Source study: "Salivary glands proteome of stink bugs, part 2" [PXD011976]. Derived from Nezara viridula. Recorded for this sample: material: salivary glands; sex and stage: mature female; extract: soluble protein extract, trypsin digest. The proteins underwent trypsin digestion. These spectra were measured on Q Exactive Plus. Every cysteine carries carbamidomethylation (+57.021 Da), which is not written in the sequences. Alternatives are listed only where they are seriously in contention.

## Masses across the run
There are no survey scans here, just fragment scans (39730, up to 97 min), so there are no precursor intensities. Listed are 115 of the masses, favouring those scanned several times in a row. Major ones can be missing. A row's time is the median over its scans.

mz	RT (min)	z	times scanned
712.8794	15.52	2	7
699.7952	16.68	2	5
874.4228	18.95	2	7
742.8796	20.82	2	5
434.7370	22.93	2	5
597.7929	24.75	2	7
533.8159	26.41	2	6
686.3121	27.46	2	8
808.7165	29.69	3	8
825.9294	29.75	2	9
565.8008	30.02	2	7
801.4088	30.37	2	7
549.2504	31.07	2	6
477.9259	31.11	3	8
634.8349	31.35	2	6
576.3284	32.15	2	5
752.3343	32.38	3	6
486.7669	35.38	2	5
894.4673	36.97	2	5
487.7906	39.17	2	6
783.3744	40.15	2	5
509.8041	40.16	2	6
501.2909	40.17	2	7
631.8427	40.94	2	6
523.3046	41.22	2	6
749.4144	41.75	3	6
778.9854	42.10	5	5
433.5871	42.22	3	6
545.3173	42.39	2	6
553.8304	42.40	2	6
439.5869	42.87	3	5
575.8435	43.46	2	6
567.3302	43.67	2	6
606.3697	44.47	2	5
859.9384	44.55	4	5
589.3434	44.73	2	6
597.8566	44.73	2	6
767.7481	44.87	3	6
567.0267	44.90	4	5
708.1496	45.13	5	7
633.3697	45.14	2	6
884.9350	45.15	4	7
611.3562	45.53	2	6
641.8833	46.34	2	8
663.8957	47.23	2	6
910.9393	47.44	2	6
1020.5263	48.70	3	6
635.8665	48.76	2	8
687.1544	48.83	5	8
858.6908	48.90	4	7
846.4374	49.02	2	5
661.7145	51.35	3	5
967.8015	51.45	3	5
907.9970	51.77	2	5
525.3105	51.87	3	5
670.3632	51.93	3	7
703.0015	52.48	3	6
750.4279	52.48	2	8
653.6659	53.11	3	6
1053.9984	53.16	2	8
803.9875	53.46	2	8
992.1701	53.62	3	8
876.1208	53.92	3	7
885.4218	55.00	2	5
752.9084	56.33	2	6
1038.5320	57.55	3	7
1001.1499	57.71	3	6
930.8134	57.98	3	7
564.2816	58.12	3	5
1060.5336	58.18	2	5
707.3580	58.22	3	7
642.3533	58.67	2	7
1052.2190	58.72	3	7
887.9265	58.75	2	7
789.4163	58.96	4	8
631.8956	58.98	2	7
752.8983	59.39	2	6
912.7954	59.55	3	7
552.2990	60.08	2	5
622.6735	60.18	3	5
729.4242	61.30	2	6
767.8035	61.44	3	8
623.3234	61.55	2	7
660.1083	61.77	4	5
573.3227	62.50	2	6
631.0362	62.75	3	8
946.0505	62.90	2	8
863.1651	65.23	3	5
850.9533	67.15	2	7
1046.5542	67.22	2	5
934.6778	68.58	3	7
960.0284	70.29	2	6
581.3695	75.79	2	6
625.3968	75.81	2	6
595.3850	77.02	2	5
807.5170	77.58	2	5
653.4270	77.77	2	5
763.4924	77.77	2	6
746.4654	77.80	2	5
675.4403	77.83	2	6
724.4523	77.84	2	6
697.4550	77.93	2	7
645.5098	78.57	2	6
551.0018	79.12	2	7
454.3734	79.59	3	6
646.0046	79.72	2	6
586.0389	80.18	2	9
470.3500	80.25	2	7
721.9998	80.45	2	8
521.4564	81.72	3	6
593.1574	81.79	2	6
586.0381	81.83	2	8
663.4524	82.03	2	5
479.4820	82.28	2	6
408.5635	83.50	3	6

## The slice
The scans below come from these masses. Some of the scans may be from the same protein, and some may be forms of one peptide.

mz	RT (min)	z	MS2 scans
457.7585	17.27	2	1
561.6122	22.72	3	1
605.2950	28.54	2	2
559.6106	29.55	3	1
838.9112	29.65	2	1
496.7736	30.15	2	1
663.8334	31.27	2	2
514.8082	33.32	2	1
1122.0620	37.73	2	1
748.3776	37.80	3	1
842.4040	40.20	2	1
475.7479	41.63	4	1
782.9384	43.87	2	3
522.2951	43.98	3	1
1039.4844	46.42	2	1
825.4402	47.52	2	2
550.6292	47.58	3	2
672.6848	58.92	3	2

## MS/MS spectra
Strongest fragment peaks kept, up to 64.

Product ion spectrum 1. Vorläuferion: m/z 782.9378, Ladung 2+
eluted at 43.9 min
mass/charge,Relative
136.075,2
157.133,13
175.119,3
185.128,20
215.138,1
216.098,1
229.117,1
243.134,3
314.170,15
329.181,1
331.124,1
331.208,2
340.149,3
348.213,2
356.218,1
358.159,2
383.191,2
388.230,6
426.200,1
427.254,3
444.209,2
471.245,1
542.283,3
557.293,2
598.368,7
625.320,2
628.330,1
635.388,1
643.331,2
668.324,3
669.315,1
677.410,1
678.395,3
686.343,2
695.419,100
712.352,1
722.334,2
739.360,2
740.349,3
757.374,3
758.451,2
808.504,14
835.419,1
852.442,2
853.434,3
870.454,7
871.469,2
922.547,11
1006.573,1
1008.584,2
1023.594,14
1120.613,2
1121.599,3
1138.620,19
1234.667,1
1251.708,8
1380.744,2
ID: ALELDTNLPPLGGVR [99%]
Fragment annotation: 157.133 [a2], 175.119 [y1], 185.128 [b2], 215.138 [int LE-CO], 216.098 [int TN], 229.117 [int LD], 243.134 [int LE], 314.170 [b3], 329.181 [int TNL], 331.124 [int DTN], 331.208 [y3], 340.149 [int ELD-H2O], 348.213 [y7++], 356.218 [int LEL], 358.159 [int ELD], 388.230 [y4], 427.254 [b4], 444.209 [int LDTN], 471.245 [int LELD], 542.283 [b5], 598.368 [y6], 625.320 [b6-H2O], 643.331 [b6], 678.395 [y7-NH3], 695.419 [y7], 739.360 [b7-H2O], 740.349 [b7-NH3], 757.374 [b7], 808.504 [y8], 852.442 [b8-H2O], 853.434 [b8-NH3], 870.454 [b8], 922.547 [y9], 1006.573 [y10-NH3], 1023.594 [y10], 1120.613 [y11-H2O], 1121.599 [y11-NH3], 1138.620 [y11], 1234.667 [b12], 1251.708 [y12], 1380.744 [y13]

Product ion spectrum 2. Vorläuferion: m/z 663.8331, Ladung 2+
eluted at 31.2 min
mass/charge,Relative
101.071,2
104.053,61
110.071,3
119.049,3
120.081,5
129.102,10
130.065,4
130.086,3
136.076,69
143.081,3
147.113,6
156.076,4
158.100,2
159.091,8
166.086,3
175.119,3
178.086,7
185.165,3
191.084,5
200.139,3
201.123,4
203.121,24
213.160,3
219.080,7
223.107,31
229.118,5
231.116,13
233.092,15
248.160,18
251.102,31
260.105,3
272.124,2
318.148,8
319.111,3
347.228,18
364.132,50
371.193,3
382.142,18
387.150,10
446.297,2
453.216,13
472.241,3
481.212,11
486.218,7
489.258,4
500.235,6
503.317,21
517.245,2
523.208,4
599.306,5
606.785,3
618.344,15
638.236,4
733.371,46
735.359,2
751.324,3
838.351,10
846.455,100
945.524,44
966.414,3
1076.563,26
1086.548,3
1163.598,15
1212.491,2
ID: YSMVIDDGVVTK [99%]
Fragment annotation: 104.053 [imm. M], 129.102 [y1-H2O], 130.086 [y1-NH3], 136.076 [imm. Y], 147.113 [y1], 185.165 [int VI-CO], 191.084 [int SM-CO], 201.123 [int VT], 203.121 [int MV-CO], 213.160 [int VI], 219.080 [int SM], 223.107 [a2], 229.118 [int ID], 231.116 [int MV], 233.092 [b2-H2O], 248.160 [y2], 251.102 [b2], 272.124 [int DGV], 318.148 [int SMV], 347.228 [y3], 364.132 [b3-H2O], 371.193 [int DGVV], 382.142 [b3], 387.150 [int DDGV], 446.297 [y4], 453.216 [a4], 481.212 [b4], 503.317 [y5], 618.344 [y6], 733.371 [y7], 846.455 [y8], 945.524 [y9], 1076.563 [y10], 1163.598 [y11]

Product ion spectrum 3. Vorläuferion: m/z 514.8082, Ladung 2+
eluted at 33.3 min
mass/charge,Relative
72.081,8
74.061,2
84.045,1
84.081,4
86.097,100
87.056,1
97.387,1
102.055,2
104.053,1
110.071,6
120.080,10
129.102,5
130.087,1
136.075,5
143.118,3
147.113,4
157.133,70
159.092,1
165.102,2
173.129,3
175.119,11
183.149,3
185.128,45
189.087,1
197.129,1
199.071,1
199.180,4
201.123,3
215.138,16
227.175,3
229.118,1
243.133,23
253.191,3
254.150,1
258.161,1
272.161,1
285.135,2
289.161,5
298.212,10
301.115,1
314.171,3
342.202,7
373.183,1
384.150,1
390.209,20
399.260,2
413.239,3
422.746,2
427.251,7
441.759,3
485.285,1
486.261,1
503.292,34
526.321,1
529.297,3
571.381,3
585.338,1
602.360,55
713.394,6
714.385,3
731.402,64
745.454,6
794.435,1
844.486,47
ID: AIIEVLTNR [99%]
Fragment annotation: 72.081 [imm. V], 74.061 [imm. T], 84.045 [imm. E-H2O], 86.097 [imm. L/I], 87.056 [imm. N], 102.055 [imm. E], 157.133 [a2], 175.119 [y1], 185.128 [b2], 197.129 [int LT-H2O], 199.180 [int II-CO], 201.123 [int EV-CO], 215.138 [int LT], 227.175 [int II], 229.118 [int EV], 243.133 [int IE], 289.161 [y2], 298.212 [b3], 342.202 [int IEV], 373.183 [y3-NH3], 390.209 [y3], 399.260 [a4], 422.746 [y7++], 427.251 [b4], 485.285 [y4-H2O], 486.261 [y4-NH3], 503.292 [y4], 526.321 [b5], 585.338 [y5-NH3], 602.360 [y5], 713.394 [y6-H2O], 731.402 [y6], 844.486 [y7]

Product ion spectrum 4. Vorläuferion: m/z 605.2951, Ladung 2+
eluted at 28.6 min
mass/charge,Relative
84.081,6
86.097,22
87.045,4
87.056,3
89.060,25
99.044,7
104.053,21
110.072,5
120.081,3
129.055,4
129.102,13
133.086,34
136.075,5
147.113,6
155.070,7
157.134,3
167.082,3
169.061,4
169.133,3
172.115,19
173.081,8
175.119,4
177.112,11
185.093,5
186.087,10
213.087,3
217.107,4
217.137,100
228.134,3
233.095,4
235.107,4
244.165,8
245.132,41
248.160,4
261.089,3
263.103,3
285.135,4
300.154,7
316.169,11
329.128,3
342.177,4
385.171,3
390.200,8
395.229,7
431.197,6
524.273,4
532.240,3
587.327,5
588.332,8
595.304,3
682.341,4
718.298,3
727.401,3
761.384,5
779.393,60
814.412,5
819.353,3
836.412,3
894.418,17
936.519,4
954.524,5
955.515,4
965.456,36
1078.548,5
ID: MLADPSAEFTK [99%]
Fragment annotation: 84.081 [imm. K-NH3], 86.097 [imm. L/I], 104.053 [imm. M], 120.081 [imm. F], 129.102 [y1-H2O], 147.113 [y1], 167.082 [int PS-H2O], 185.093 [int PS], 213.087 [int DP], 217.137 [a2], 245.132 [b2], 248.160 [y2], 300.154 [int LAD], 316.169 [b3], 385.171 [int PSAE], 390.200 [y7++], 395.229 [y3], 431.197 [b4], 524.273 [y4], 532.240 [int PSAEF], 595.304 [y5], 682.341 [y6], 761.384 [y7-H2O], 779.393 [y7], 894.418 [y8], 965.456 [y9], 1078.548 [y10]

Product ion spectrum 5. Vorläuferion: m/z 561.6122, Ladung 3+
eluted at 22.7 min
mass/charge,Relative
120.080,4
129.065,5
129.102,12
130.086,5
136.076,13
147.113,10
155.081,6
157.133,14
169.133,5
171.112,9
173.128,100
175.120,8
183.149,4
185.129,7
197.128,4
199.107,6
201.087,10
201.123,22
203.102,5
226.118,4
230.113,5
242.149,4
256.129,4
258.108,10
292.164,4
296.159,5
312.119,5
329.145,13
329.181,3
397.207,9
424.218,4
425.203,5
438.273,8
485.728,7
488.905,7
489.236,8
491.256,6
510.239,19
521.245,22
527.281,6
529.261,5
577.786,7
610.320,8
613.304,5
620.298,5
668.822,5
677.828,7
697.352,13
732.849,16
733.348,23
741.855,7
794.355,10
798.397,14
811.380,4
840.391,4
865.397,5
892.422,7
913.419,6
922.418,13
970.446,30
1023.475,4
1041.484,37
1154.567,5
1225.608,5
ID: SLQEAIAGDTSGDYKK [99%]
Fragment annotation: 129.065 [int AG], 129.102 [y1-H2O], 130.086 [y1-NH3], 136.076 [imm. Y], 147.113 [y1], 157.133 [int AI-CO], 173.128 [a2], 185.129 [int AI], 201.087 [int EA], 201.123 [b2], 230.113 [int QE-CO], 242.149 [int LQ], 258.108 [int QE], 292.164 [int YK], 329.145 [int QEA], 329.181 [b3], 438.273 [y3], 485.728 [y9++], 521.245 [y10++], 529.261 [b5], 577.786 [y11++], 610.320 [y5], 613.304 [y12++], 668.822 [y13-H2O++], 677.828 [y13++], 697.352 [y6], 732.849 [y14-H2O++], 733.348 [y14-NH3++], 741.855 [y14++], 798.397 [y7], 913.419 [y8], 970.446 [y9], 1023.475 [y10-H2O], 1041.484 [y10], 1154.567 [y11], 1225.608 [y12]

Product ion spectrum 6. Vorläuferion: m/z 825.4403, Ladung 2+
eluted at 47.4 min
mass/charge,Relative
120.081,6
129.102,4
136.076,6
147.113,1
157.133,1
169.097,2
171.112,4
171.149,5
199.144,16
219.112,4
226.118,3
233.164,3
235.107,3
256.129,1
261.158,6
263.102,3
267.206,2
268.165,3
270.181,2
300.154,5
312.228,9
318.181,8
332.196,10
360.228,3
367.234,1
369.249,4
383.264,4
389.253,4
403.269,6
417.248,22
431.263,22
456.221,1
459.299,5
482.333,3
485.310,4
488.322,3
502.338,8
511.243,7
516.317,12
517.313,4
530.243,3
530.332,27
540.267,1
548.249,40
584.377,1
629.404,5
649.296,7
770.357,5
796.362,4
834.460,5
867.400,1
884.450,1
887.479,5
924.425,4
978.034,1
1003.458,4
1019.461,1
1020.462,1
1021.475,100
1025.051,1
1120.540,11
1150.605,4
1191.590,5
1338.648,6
ID: VVIFAVPGAFTPGCSK [99%]
Fragment annotation: 120.081 [imm. F], 129.102 [y1-H2O], 147.113 [y1], 171.112 [int AV], 171.149 [a2], 199.144 [b2], 219.112 [int FA], 226.118 [int PGA], 233.164 [int IF-CO], 256.129 [int TPG], 261.158 [int IF], 268.165 [int AVP], 312.228 [b3], 318.181 [int FAV], 332.196 [int IFA], 360.228 [int VIF], 431.263 [int VIFA], 459.299 [b4], 502.338 [a5], 511.243 [y10++], 530.243 [y5-H2O], 530.332 [b5], 548.249 [y5], 629.404 [b6], 649.296 [y6], 796.362 [y7], 867.400 [y8], 924.425 [y9], 1003.458 [y10-H2O], 1021.475 [y10], 1120.540 [y11], 1191.590 [y12], 1338.648 [y13]

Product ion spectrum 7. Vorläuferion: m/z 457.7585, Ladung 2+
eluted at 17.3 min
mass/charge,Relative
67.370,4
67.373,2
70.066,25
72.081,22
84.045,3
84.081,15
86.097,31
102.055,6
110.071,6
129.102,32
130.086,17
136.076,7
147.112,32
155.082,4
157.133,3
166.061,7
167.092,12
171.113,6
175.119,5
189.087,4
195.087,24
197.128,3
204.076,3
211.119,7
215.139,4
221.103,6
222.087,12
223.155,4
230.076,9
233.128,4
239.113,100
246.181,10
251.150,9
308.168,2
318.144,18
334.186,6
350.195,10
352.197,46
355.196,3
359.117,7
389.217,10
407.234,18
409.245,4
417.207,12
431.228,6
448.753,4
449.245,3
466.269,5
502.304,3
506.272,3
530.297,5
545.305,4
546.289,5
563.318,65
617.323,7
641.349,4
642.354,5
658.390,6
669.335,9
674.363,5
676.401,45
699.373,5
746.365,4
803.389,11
ID: THLPGYVK [99%]
Fragment annotation: 70.066 [imm. P], 72.081 [imm. V], 84.081 [imm. K-NH3], 86.097 [imm. L/I], 110.071 [imm. H], 129.102 [y1-H2O], 130.086 [y1-NH3], 136.076 [imm. Y], 147.112 [y1], 155.082 [int PG], 211.119 [a2], 221.103 [b2-H2O], 223.155 [int HL-CO], 239.113 [b2], 246.181 [y2], 251.150 [int HL], 318.144 [int PGY], 334.186 [b3-H2O], 352.197 [b3], 407.234 [y7++], 409.245 [y3], 431.228 [int LPGY], 448.753 [prec-H2O++], 466.269 [y4], 506.272 [b5], 546.289 [y5-NH3], 563.318 [y5], 669.335 [b6], 676.401 [y6]

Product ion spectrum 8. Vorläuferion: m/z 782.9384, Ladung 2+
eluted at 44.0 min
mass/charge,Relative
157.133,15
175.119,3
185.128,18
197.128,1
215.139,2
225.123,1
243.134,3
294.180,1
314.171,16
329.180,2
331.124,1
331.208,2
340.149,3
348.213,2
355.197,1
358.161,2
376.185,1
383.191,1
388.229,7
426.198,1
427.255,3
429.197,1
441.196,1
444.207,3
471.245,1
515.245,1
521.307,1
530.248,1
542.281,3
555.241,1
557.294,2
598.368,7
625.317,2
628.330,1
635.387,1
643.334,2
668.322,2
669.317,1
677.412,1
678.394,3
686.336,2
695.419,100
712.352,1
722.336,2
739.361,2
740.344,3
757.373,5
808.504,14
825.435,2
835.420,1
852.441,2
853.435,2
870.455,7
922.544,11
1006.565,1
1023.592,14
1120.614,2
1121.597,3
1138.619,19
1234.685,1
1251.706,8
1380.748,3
The same precursor as scan 1 and at about the same time. Recurring here: that scan's y7, y7++, y8, y9, y10, y11, y12 and y13.
ID: ALELDTNLPPLGGVR [99%]
Fragment annotation: 157.133 [a2], 175.119 [y1], 185.128 [b2], 215.139 [int LE-CO], 225.123 [int LE-H2O], 243.134 [int LE], 314.171 [b3], 329.180 [int TNL], 331.124 [int DTN], 331.208 [y3], 340.149 [int ELD-H2O], 348.213 [y7++], 358.161 [int ELD], 388.229 [y4], 427.255 [b4], 444.207 [int LDTN], 471.245 [int LELD], 521.307 [int PPLGGV], 542.281 [b5], 598.368 [y6], 625.317 [b6-H2O], 643.334 [b6], 678.394 [y7-NH3], 695.419 [y7], 739.361 [b7-H2O], 740.344 [b7-NH3], 757.373 [b7], 808.504 [y8], 852.441 [b8-H2O], 853.435 [b8-NH3], 870.455 [b8], 922.544 [y9], 1006.565 [y10-NH3], 1023.592 [y10], 1120.614 [y11-H2O], 1121.597 [y11-NH3], 1138.619 [y11], 1251.706 [y12], 1380.748 [y13]

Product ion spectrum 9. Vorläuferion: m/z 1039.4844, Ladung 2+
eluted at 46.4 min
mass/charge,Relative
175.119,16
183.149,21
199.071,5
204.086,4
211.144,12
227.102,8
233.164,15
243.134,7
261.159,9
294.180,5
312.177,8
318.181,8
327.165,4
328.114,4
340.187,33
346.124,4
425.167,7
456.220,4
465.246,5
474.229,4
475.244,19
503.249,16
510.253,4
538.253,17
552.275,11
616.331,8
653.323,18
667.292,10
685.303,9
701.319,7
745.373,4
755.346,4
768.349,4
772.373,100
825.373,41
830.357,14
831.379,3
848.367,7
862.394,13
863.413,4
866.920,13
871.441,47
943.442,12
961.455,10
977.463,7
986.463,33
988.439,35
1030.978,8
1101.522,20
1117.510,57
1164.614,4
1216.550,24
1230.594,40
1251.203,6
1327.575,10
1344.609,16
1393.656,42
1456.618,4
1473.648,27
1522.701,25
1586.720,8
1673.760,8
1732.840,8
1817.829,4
ID: LFGSSLEQDLYGDTSGNFK [99%]
Fragment annotation: 233.164 [a2], 261.159 [b2], 294.180 [y2], 318.181 [b3], 465.246 [y4], 474.229 [b5-H2O], 552.275 [y5], 653.323 [y6], 768.349 [y7], 825.373 [y8], 977.463 [b9], 988.439 [y9], 1030.978 [prec-NH3++], 1101.522 [y10], 1216.550 [y11], 1327.575 [y12-NH3], 1344.609 [y12], 1456.618 [y13-NH3], 1473.648 [y13], 1586.720 [y14], 1673.760 [y15], 1817.829 [y17]
Probably co-isolated: ESEPIEYLMDVPAEYHR (2+, m/z 1039.48): 175.119 [y1], 312.177 [y2], 346.124 [b3], 475.244 [y3], 685.303 [b6], 772.373 [y6], 848.367 [b7], 871.441 [y7], 961.455 [b8], 986.463 [y8], 1117.510 [y9], 1230.594 [y10], 1393.656 [y11], 1522.701 [y12], 1732.840 [y14]

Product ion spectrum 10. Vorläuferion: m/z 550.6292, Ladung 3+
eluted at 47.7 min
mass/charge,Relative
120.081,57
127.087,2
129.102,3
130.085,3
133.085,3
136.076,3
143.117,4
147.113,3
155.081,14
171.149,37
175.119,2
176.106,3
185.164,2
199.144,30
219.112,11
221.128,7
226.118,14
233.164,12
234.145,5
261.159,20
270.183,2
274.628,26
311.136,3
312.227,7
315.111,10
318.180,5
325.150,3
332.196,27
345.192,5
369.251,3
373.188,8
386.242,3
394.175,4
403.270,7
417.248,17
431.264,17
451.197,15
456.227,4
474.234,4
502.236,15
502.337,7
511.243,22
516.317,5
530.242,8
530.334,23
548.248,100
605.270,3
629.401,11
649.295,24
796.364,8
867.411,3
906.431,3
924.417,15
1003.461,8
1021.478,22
Same neutral mass as scan 6, in a different charge state and at about the same time. The peaks in common include scan 6's y1, y5, y6, y7, y8, y9, y10 and y10++.
ID: VVIFAVPGAFTPGCSK [99%]
Fragment annotation: 120.081 [imm. F], 127.087 [int PG-CO], 129.102 [y1-H2O], 130.085 [y1-NH3], 147.113 [y1], 155.081 [int PG], 171.149 [a2], 199.144 [b2], 219.112 [int FA], 226.118 [int PGA], 233.164 [int IF-CO], 234.145 [y2], 261.159 [int IF], 274.628 [y5++], 312.227 [b3], 315.111 [int PGC], 318.180 [int FAV], 325.150 [y6++], 332.196 [int IFA], 373.188 [int PGAF], 394.175 [y3], 431.264 [int VIFA], 451.197 [y4], 474.234 [int PGAFT], 502.236 [y10-H2O++], 502.337 [a5], 511.243 [y10++], 530.242 [y5-H2O], 530.334 [b5], 548.248 [y5], 629.401 [b6], 649.295 [y6], 796.364 [y7], 867.411 [y8], 924.417 [y9], 1003.461 [y10-H2O], 1021.478 [y10]

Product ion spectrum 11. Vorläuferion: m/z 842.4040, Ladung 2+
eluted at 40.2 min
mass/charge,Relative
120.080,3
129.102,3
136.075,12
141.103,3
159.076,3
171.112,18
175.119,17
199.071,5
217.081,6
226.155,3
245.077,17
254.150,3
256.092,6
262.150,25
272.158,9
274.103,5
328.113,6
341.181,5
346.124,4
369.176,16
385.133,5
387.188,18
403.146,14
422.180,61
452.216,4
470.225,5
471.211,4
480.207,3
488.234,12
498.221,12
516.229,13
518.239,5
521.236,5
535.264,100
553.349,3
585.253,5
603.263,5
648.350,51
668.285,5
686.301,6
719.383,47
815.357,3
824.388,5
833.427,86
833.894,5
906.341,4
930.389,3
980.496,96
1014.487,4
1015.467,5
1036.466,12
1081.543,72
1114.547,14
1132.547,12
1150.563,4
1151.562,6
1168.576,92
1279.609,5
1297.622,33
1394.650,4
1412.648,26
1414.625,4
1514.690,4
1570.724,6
ID: LGTDESTFNAILCSR [99%]
Fragment annotation: 120.080 [imm. F], 159.076 [int GT], 171.112 [b2], 175.119 [y1], 199.071 [int TD-H2O], 217.081 [int TD], 245.077 [int DE], 254.150 [b3-H2O], 256.092 [int GTD-H2O], 262.150 [y2], 272.158 [b3], 274.103 [int GTD], 328.113 [int TDE-H2O], 346.124 [int TDE], 369.176 [b4-H2O], 387.188 [b4], 403.146 [int GTDE], 422.180 [y3], 488.234 [a5], 498.221 [b5-H2O], 516.229 [b5], 518.239 [y4-NH3], 535.264 [y4], 585.253 [b6-H2O], 603.263 [b6], 648.350 [y5], 686.301 [b7-H2O], 719.383 [y6], 833.427 [y7], 833.894 [prec-NH3++], 980.496 [y8], 1036.466 [b10], 1081.543 [y9], 1150.563 [y10-H2O], 1151.562 [y10-NH3], 1168.576 [y10], 1279.609 [y11-H2O], 1297.622 [y11], 1394.650 [y12-H2O], 1412.648 [y12], 1570.724 [y14]

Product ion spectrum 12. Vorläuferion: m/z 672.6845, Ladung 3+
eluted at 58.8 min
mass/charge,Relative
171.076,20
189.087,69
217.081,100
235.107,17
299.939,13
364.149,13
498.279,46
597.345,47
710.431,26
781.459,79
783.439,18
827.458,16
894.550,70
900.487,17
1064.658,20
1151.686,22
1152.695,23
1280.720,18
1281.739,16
ID: SEFSGDIESGLIAIVHSVR [99%]
Fragment annotation: 189.087 [a2], 217.081 [b2], 235.107 [int FS], 364.149 [b3], 498.279 [y4], 597.345 [y5], 710.431 [y6], 781.459 [y7], 783.439 [y15++], 894.550 [y8], 900.487 [y17++], 1064.658 [y10], 1151.686 [y11], 1152.695 [y11 isotope], 1280.720 [y12]

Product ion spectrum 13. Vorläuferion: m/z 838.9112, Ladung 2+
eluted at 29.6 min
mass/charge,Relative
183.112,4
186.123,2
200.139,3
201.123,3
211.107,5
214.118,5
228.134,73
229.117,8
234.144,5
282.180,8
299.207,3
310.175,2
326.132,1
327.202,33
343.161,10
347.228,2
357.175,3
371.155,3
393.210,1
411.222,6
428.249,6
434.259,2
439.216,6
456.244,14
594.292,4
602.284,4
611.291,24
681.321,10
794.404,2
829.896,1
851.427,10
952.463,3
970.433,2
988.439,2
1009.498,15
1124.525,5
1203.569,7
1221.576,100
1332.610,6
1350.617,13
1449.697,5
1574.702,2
ID: LNVEPDGTGLSCSLSK [99%]
Fragment annotation: 183.112 [int LS-H2O], 186.123 [int NV-CO], 200.139 [a2], 201.123 [int LS], 211.107 [b2-NH3], 214.118 [int NV], 228.134 [b2], 229.117 [int VE], 234.144 [y2], 299.207 [a3], 310.175 [b3-NH3], 327.202 [b3], 343.161 [int NVE], 347.228 [y3], 371.155 [int PDGT], 428.249 [a4], 434.259 [y4], 439.216 [b4-NH3], 456.244 [b4], 594.292 [y5], 602.284 [y12-H2O++], 611.291 [y12++], 681.321 [y6], 794.404 [y7], 851.427 [y8], 1009.498 [y10], 1124.525 [y11], 1203.569 [y12-H2O], 1221.576 [y12], 1332.610 [y13-H2O], 1350.617 [y13], 1449.697 [y14]

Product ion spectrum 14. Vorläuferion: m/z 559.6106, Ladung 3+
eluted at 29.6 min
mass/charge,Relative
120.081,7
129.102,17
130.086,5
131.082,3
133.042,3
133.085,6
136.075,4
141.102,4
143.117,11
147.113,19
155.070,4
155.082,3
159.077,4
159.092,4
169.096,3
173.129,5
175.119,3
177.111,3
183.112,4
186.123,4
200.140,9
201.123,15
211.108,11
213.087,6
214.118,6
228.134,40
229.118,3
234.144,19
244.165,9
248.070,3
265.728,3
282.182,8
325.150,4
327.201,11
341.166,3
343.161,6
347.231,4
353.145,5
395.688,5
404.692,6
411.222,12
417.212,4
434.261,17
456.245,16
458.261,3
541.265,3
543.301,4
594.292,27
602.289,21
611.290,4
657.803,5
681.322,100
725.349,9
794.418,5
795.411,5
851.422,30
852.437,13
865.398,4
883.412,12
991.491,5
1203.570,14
Same neutral mass as scan 13, in a different charge state and at about the same time. Recurring here: scan 13's b4, y2, y3, y4, y5, y6, y8 and y12++.
ID: LNVEPDGTGLSCSLSK [99%]
Fragment annotation: 129.102 [y1-H2O], 130.086 [y1-NH3], 131.082 [int GT-CO], 133.042 [imm. C(cam)], 147.113 [y1], 159.077 [int GT], 173.129 [int LS-CO], 183.112 [int LS-H2O], 186.123 [int NV-CO], 200.140 [a2], 201.123 [int LS], 211.108 [b2-NH3], 213.087 [int PD], 214.118 [int NV], 228.134 [b2], 229.118 [int VE], 234.144 [y2], 248.070 [int SC], 325.150 [int NVE-H2O], 327.201 [b3], 341.166 [y6++], 343.161 [int NVE], 347.231 [y3], 417.212 [y8-H2O++], 434.261 [y4], 456.245 [b4], 541.265 [int PDGTGL], 594.292 [y5], 602.289 [y12-H2O++], 611.290 [y12++], 681.322 [y6], 725.349 [b7], 851.422 [y8], 865.398 [b9-H2O], 883.412 [b9], 991.491 [y10-H2O], 1203.570 [y12-H2O]

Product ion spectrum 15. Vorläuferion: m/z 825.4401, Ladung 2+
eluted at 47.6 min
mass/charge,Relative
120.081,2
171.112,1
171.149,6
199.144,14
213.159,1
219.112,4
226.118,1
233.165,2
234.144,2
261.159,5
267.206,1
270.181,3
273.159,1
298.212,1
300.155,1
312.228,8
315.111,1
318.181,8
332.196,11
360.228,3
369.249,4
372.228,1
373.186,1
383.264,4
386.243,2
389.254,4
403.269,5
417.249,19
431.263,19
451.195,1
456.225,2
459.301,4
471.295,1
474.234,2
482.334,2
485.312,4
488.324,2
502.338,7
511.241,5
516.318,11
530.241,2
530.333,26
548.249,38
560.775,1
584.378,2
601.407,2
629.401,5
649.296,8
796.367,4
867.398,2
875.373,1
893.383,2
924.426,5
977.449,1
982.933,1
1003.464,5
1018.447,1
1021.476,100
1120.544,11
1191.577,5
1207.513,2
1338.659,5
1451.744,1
Same neutral mass as scan 10, at another charge and at about the same time. Recurring here: scan 10's y4, y5, y6, y7, y8, y9, y10 and y10++.
ID: VVIFAVPGAFTPGCSK [99%]
Fragment annotation: 120.081 [imm. F], 171.112 [int AV], 171.149 [a2], 199.144 [b2], 213.159 [int VI], 219.112 [int FA], 226.118 [int PGA], 233.165 [int IF-CO], 234.144 [y2], 261.159 [int IF], 312.228 [b3], 315.111 [int PGC], 318.181 [int FAV], 332.196 [int IFA], 360.228 [int VIF], 373.186 [int PGAF], 431.263 [int VIFA], 451.195 [y4], 474.234 [int PGAFT], 502.338 [a5], 511.241 [y10++], 530.241 [y5-H2O], 530.333 [b5], 548.249 [y5], 560.775 [y11++], 601.407 [a6], 629.401 [b6], 649.296 [y6], 796.367 [y7], 867.398 [y8], 924.426 [y9], 1003.464 [y10-H2O], 1021.476 [y10], 1120.544 [y11], 1191.577 [y12], 1338.659 [y13], 1451.744 [y14]

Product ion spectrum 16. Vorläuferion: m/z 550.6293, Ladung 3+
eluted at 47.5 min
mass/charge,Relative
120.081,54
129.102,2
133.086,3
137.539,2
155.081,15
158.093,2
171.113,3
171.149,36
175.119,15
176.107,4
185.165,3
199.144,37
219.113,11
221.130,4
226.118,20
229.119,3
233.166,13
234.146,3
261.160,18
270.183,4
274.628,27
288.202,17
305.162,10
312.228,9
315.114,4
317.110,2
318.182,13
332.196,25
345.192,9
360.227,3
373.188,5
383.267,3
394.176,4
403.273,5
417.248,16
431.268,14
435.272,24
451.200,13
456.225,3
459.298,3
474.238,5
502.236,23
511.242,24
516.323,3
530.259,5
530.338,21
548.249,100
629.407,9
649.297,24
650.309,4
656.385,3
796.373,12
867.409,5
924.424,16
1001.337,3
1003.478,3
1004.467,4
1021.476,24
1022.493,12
The same neutral mass as scan 6, at another charge and at about the same time. Shared peaks include that scan's b6, y5, y6, y7, y8, y9, y10 and y10++.
ID: VVIFAVPGAFTPGCSK [99%]
Fragment annotation: 120.081 [imm. F], 129.102 [y1-H2O], 155.081 [int PG], 171.113 [int AV], 171.149 [a2], 199.144 [b2], 219.113 [int FA], 226.118 [int PGA], 233.166 [int IF-CO], 234.146 [y2], 261.160 [int IF], 274.628 [y5++], 312.228 [b3], 315.114 [int PGC], 318.182 [int FAV], 332.196 [int IFA], 360.227 [int VIF], 373.188 [int PGAF], 394.176 [y3], 431.268 [int VIFA], 451.200 [y4], 459.298 [b4], 474.238 [int PGAFT], 502.236 [y10-H2O++], 511.242 [y10++], 530.338 [b5], 548.249 [y5], 629.407 [b6], 649.297 [y6], 796.373 [y7], 867.409 [y8], 924.424 [y9], 1003.478 [y10-H2O], 1004.467 [y10-NH3], 1021.476 [y10]

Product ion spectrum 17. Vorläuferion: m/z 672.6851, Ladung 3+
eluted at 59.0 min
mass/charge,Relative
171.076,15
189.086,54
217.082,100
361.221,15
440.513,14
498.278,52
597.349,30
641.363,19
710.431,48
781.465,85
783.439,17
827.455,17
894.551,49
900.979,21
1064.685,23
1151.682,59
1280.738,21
Same precursor as scan 12 and at about the same time. Recurring here: that scan's y4, y5, y6, y7, y8, y11, y12 and y15++.
ID: SEFSGDIESGLIAIVHSVR [99%]
Fragment annotation: 189.086 [a2], 217.082 [b2], 361.221 [y3], 498.278 [y4], 597.349 [y5], 710.431 [y6], 781.465 [y7], 783.439 [y15++], 894.551 [y8], 1151.682 [y11], 1280.738 [y12]

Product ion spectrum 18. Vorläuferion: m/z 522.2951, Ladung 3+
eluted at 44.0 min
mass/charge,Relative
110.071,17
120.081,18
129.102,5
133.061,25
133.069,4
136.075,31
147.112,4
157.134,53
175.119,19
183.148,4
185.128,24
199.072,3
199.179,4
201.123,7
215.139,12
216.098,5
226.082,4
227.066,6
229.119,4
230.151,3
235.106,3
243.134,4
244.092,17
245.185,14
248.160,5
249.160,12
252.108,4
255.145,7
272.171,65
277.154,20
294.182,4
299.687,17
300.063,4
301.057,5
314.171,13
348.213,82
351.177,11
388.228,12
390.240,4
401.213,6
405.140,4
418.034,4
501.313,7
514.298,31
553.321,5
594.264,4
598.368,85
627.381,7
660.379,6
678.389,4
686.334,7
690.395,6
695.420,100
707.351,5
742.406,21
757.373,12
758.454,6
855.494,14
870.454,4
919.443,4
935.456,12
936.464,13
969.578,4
The same neutral mass as scan 8, in a different charge state and at about the same time. The peaks in common include scan 8's b3, b7, b8, y1, y4, y6, y7 and y7++.
ID: ALELDTNLPPLGGVR [99%]
Fragment annotation: 157.134 [a2], 175.119 [y1], 185.128 [b2], 201.123 [int LD-CO], 215.139 [int LE-CO], 216.098 [int TN], 229.119 [int LD], 243.134 [int LE], 299.687 [y6++], 314.171 [b3], 348.213 [y7++], 388.228 [y4], 501.313 [y5], 598.368 [y6], 678.389 [y7-NH3], 695.420 [y7], 757.373 [b7], 870.454 [b8]
Probably co-isolated: DQVNHLLDIIEPR (3+, m/z 521.28): 244.092 [b2], 272.171 [y2], 401.213 [y3], 514.298 [y4], 594.264 [b5], 627.381 [y5], 707.351 [b6], 742.406 [y6], 855.494 [y7], 935.456 [b8]

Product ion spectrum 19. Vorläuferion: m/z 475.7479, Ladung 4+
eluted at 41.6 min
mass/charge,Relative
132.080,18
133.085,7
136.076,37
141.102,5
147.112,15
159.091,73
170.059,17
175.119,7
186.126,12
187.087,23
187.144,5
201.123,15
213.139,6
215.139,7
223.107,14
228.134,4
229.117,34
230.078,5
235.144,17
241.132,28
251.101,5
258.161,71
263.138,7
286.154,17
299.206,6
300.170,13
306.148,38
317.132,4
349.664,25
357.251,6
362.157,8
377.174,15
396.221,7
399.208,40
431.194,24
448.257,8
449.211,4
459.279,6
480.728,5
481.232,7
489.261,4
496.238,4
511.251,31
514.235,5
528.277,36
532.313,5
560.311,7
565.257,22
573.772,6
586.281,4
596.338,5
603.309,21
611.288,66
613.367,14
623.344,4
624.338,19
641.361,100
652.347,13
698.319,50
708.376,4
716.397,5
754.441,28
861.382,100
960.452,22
ID: unknown

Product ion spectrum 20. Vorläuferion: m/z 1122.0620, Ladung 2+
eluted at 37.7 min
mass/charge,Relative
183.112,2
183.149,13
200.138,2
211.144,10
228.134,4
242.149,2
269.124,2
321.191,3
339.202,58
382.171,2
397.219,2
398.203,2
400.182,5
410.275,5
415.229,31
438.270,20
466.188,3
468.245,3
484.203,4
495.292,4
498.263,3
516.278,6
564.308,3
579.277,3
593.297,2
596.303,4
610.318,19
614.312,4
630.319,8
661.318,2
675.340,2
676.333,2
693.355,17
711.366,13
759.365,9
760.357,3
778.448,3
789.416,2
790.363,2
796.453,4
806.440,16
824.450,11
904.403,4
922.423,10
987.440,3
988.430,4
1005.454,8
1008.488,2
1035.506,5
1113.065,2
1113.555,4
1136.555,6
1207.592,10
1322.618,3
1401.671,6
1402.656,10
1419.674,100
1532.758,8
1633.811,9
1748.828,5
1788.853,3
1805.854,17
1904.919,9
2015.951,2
ID: PIQVGDTIPDATLYENTPGNK [99%]
Fragment annotation: 183.149 [a2], 200.138 [int QV-CO], 211.144 [b2], 228.134 [int QV], 242.149 [int IQ], 269.124 [int PGN], 321.191 [b3-H2O], 339.202 [b3], 397.219 [y4-H2O], 398.203 [y4-NH3], 400.182 [int QVGD], 410.275 [a4], 415.229 [y4], 438.270 [b4], 495.292 [b5], 498.263 [y5-H2O], 516.278 [y5], 593.297 [b6-NH3], 610.318 [b6], 630.319 [y6], 661.318 [int PDATLY], 693.355 [b7-H2O], 711.366 [b7], 759.365 [y7], 796.453 [a8], 806.440 [b8-H2O], 824.450 [b8], 922.423 [y8], 1008.488 [y19-NH3++], 1035.506 [y9], 1113.065 [prec-H2O++], 1113.555 [prec-NH3++], 1136.555 [y10], 1207.592 [y11], 1322.618 [y12], 1401.671 [y13-H2O], 1402.656 [y13-NH3], 1419.674 [y13], 1532.758 [y14], 1633.811 [y15], 1748.828 [y16], 1805.854 [y17], 1904.919 [y18], 2015.951 [y19-NH3]

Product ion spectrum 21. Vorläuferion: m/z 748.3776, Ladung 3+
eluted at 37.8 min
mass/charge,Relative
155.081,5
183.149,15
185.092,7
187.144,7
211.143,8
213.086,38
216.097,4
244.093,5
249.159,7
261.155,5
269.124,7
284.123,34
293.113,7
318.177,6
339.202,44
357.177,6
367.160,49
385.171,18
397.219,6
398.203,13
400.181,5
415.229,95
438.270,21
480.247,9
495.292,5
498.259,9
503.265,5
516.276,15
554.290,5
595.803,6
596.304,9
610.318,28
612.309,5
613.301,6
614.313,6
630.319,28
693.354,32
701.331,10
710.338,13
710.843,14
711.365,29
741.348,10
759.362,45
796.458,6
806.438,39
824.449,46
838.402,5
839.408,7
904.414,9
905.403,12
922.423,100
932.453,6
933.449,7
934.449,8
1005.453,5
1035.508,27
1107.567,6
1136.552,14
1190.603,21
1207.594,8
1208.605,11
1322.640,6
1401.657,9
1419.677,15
Same neutral mass as scan 20, in a different charge state and at about the same time. Recurring here: that scan's y5, y6, y7, y8, y9, y10, y11 and y13.
ID: PIQVGDTIPDATLYENTPGNK [99%]
Fragment annotation: 155.081 [int PG], 183.149 [a2], 185.092 [int PD-CO], 211.143 [b2], 213.086 [int PD], 216.097 [int NT], 244.093 [int EN], 261.155 [y2], 269.124 [int PGN], 284.123 [int PDA], 293.113 [int YE], 318.177 [y3], 339.202 [b3], 385.171 [int PDAT], 397.219 [y4-H2O], 398.203 [y4-NH3], 400.181 [int QVGD], 415.229 [y4], 438.270 [b4], 495.292 [b5], 498.259 [int PDATL], 516.276 [y5], 610.318 [b6], 612.309 [y6-H2O], 630.319 [y6], 693.354 [b7-H2O], 701.331 [y13-H2O++], 710.338 [y13++], 710.843 [y13++ isotope], 711.365 [b7], 741.348 [y7-H2O], 759.362 [y7], 796.458 [a8], 806.438 [b8-H2O], 824.449 [b8], 904.414 [y8-H2O], 905.403 [y8-NH3], 922.423 [y8], 1035.508 [y9], 1107.567 [b11], 1136.552 [y10], 1190.603 [b12-H2O], 1207.594 [y11], 1208.605 [b12], 1401.657 [y13-H2O], 1419.677 [y13]

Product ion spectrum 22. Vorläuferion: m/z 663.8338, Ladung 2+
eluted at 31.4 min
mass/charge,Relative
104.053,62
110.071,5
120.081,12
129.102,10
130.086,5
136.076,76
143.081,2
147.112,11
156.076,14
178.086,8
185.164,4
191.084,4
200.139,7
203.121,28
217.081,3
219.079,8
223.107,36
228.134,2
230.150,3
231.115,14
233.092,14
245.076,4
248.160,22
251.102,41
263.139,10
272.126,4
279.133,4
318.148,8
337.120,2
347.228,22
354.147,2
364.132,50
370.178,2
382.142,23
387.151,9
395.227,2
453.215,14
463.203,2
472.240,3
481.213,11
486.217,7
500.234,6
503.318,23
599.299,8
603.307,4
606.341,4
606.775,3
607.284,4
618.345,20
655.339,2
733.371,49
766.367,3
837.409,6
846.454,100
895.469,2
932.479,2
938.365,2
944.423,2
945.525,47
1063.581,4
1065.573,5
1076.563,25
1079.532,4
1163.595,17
The same precursor as scan 2 and at about the same time. The peaks in common include that scan's y3, y5, y6, y7, y8, y9, y10 and y11.
ID: YSMVIDDGVVTK [99%]
Fragment annotation: 104.053 [imm. M], 129.102 [y1-H2O], 130.086 [y1-NH3], 136.076 [imm. Y], 147.112 [y1], 191.084 [int SM-CO], 203.121 [int MV-CO], 219.079 [int SM], 223.107 [a2], 230.150 [y2-H2O], 231.115 [int MV], 233.092 [b2-H2O], 248.160 [y2], 251.102 [b2], 318.148 [int SMV], 347.228 [y3], 354.147 [a3], 364.132 [b3-H2O], 382.142 [b3], 387.151 [int DDGV], 453.215 [a4], 463.203 [b4-H2O], 481.213 [b4], 503.318 [y5], 618.345 [y6], 733.371 [y7], 846.454 [y8], 945.525 [y9], 1076.563 [y10], 1163.595 [y11]

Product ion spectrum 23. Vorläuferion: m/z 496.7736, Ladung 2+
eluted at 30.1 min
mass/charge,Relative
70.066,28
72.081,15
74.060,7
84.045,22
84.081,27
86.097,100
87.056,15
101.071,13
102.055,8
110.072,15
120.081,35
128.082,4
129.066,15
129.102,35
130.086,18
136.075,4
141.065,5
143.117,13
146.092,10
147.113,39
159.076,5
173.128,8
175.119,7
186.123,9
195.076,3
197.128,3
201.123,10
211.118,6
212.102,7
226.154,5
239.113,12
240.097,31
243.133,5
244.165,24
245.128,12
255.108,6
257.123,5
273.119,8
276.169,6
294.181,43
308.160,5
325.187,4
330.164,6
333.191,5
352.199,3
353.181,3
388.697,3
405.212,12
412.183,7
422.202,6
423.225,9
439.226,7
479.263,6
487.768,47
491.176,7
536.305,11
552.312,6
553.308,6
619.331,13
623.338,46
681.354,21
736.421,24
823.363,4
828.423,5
ID: QQISLEFK [99%]
Fragment annotation: 84.045 [imm. E-H2O], 84.081 [imm. K-NH3], 86.097 [imm. L/I], 101.071 [a1], 102.055 [imm. E], 120.081 [imm. F], 129.102 [y1-H2O], 130.086 [y1-NH3], 147.113 [y1], 173.128 [int IS-CO], 201.123 [int IS], 239.113 [b2-H2O], 240.097 [b2-NH3], 243.133 [int LE], 257.123 [b2], 276.169 [y2-H2O], 294.181 [y2], 330.164 [int SLE], 352.199 [b3-H2O], 353.181 [b3-NH3], 405.212 [y3-H2O], 423.225 [y3], 439.226 [b4-H2O], 487.768 [prec-H2O++], 536.305 [y4], 552.312 [b5-H2O], 623.338 [y5], 681.354 [b6-H2O], 736.421 [y6], 828.423 [b7-H2O]

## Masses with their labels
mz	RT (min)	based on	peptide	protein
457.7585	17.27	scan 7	THLPGYVK	Peroxiredoxin-5 (A0A9P0HV44)
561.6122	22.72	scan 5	SLQEAIAGDTSGDYKK	Annexin (A0A9P0HKC3)
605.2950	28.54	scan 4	MLADPSAEFTK	Peroxiredoxin-5 (A0A9P0HV44)
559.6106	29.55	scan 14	LNVEPDGTGLSCSLSK	Peroxiredoxin-5 (A0A9P0HV44)
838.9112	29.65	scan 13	LNVEPDGTGLSCSLSK	Peroxiredoxin-5 (A0A9P0HV44)
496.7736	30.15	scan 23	QQISLEFK	Annexin (A0A9P0HKC3)
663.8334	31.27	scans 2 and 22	YSMVIDDGVVTK	Peroxiredoxin-5 (A0A9P0HV44)
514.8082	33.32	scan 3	AIIEVLTNR	Annexin (A0A9P0HKC3)
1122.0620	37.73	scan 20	PIQVGDTIPDATLYENTPGNK	Peroxiredoxin-5 (A0A9P0HV44)
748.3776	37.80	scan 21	PIQVGDTIPDATLYENTPGNK	Peroxiredoxin-5 (A0A9P0HV44)
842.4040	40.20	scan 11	LGTDESTFNAILCSR	Annexin (A0A9P0HKC3)
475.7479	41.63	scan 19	unknown	-
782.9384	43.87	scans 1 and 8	ALELDTNLPPLGGVR	Peroxiredoxin-5 (A0A9P0HV44)
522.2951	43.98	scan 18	ALELDTNLPPLGGVR	Peroxiredoxin-5 (A0A9P0HV44)
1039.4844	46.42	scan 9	LFGSSLEQDLYGDTSGNFK	Annexin (A0A9P0HKC3)
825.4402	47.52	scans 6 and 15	VVIFAVPGAFTPGCSK	Peroxiredoxin-5 (A0A9P0HV44)
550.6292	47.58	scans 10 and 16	VVIFAVPGAFTPGCSK	Peroxiredoxin-5 (A0A9P0HV44)
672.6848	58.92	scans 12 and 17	SEFSGDIESGLIAIVHSVR	Annexin (A0A9P0HKC3)

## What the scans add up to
- Scans 1, 2, 4, 6, 7, 8, 10, 13, 14, 15, 16, 18, 20, 21 and 22: 7 peptides of Peroxiredoxin-5 (NEZAVI_LOCUS15772, A0A9P0HV44). These scans cover residues 29-49, 61-84, 123-148 and 152-179 of its 183 residues.
- Scans 3, 5, 9, 11, 12, 17 and 23: 6 peptides of Annexin (NEZAVI_LOCUS12206, A0A9P0HKC3). These scans cover residues 241-249, 255-262, 336-354, 391-405, 431-449 and 499-514 of its 521 residues.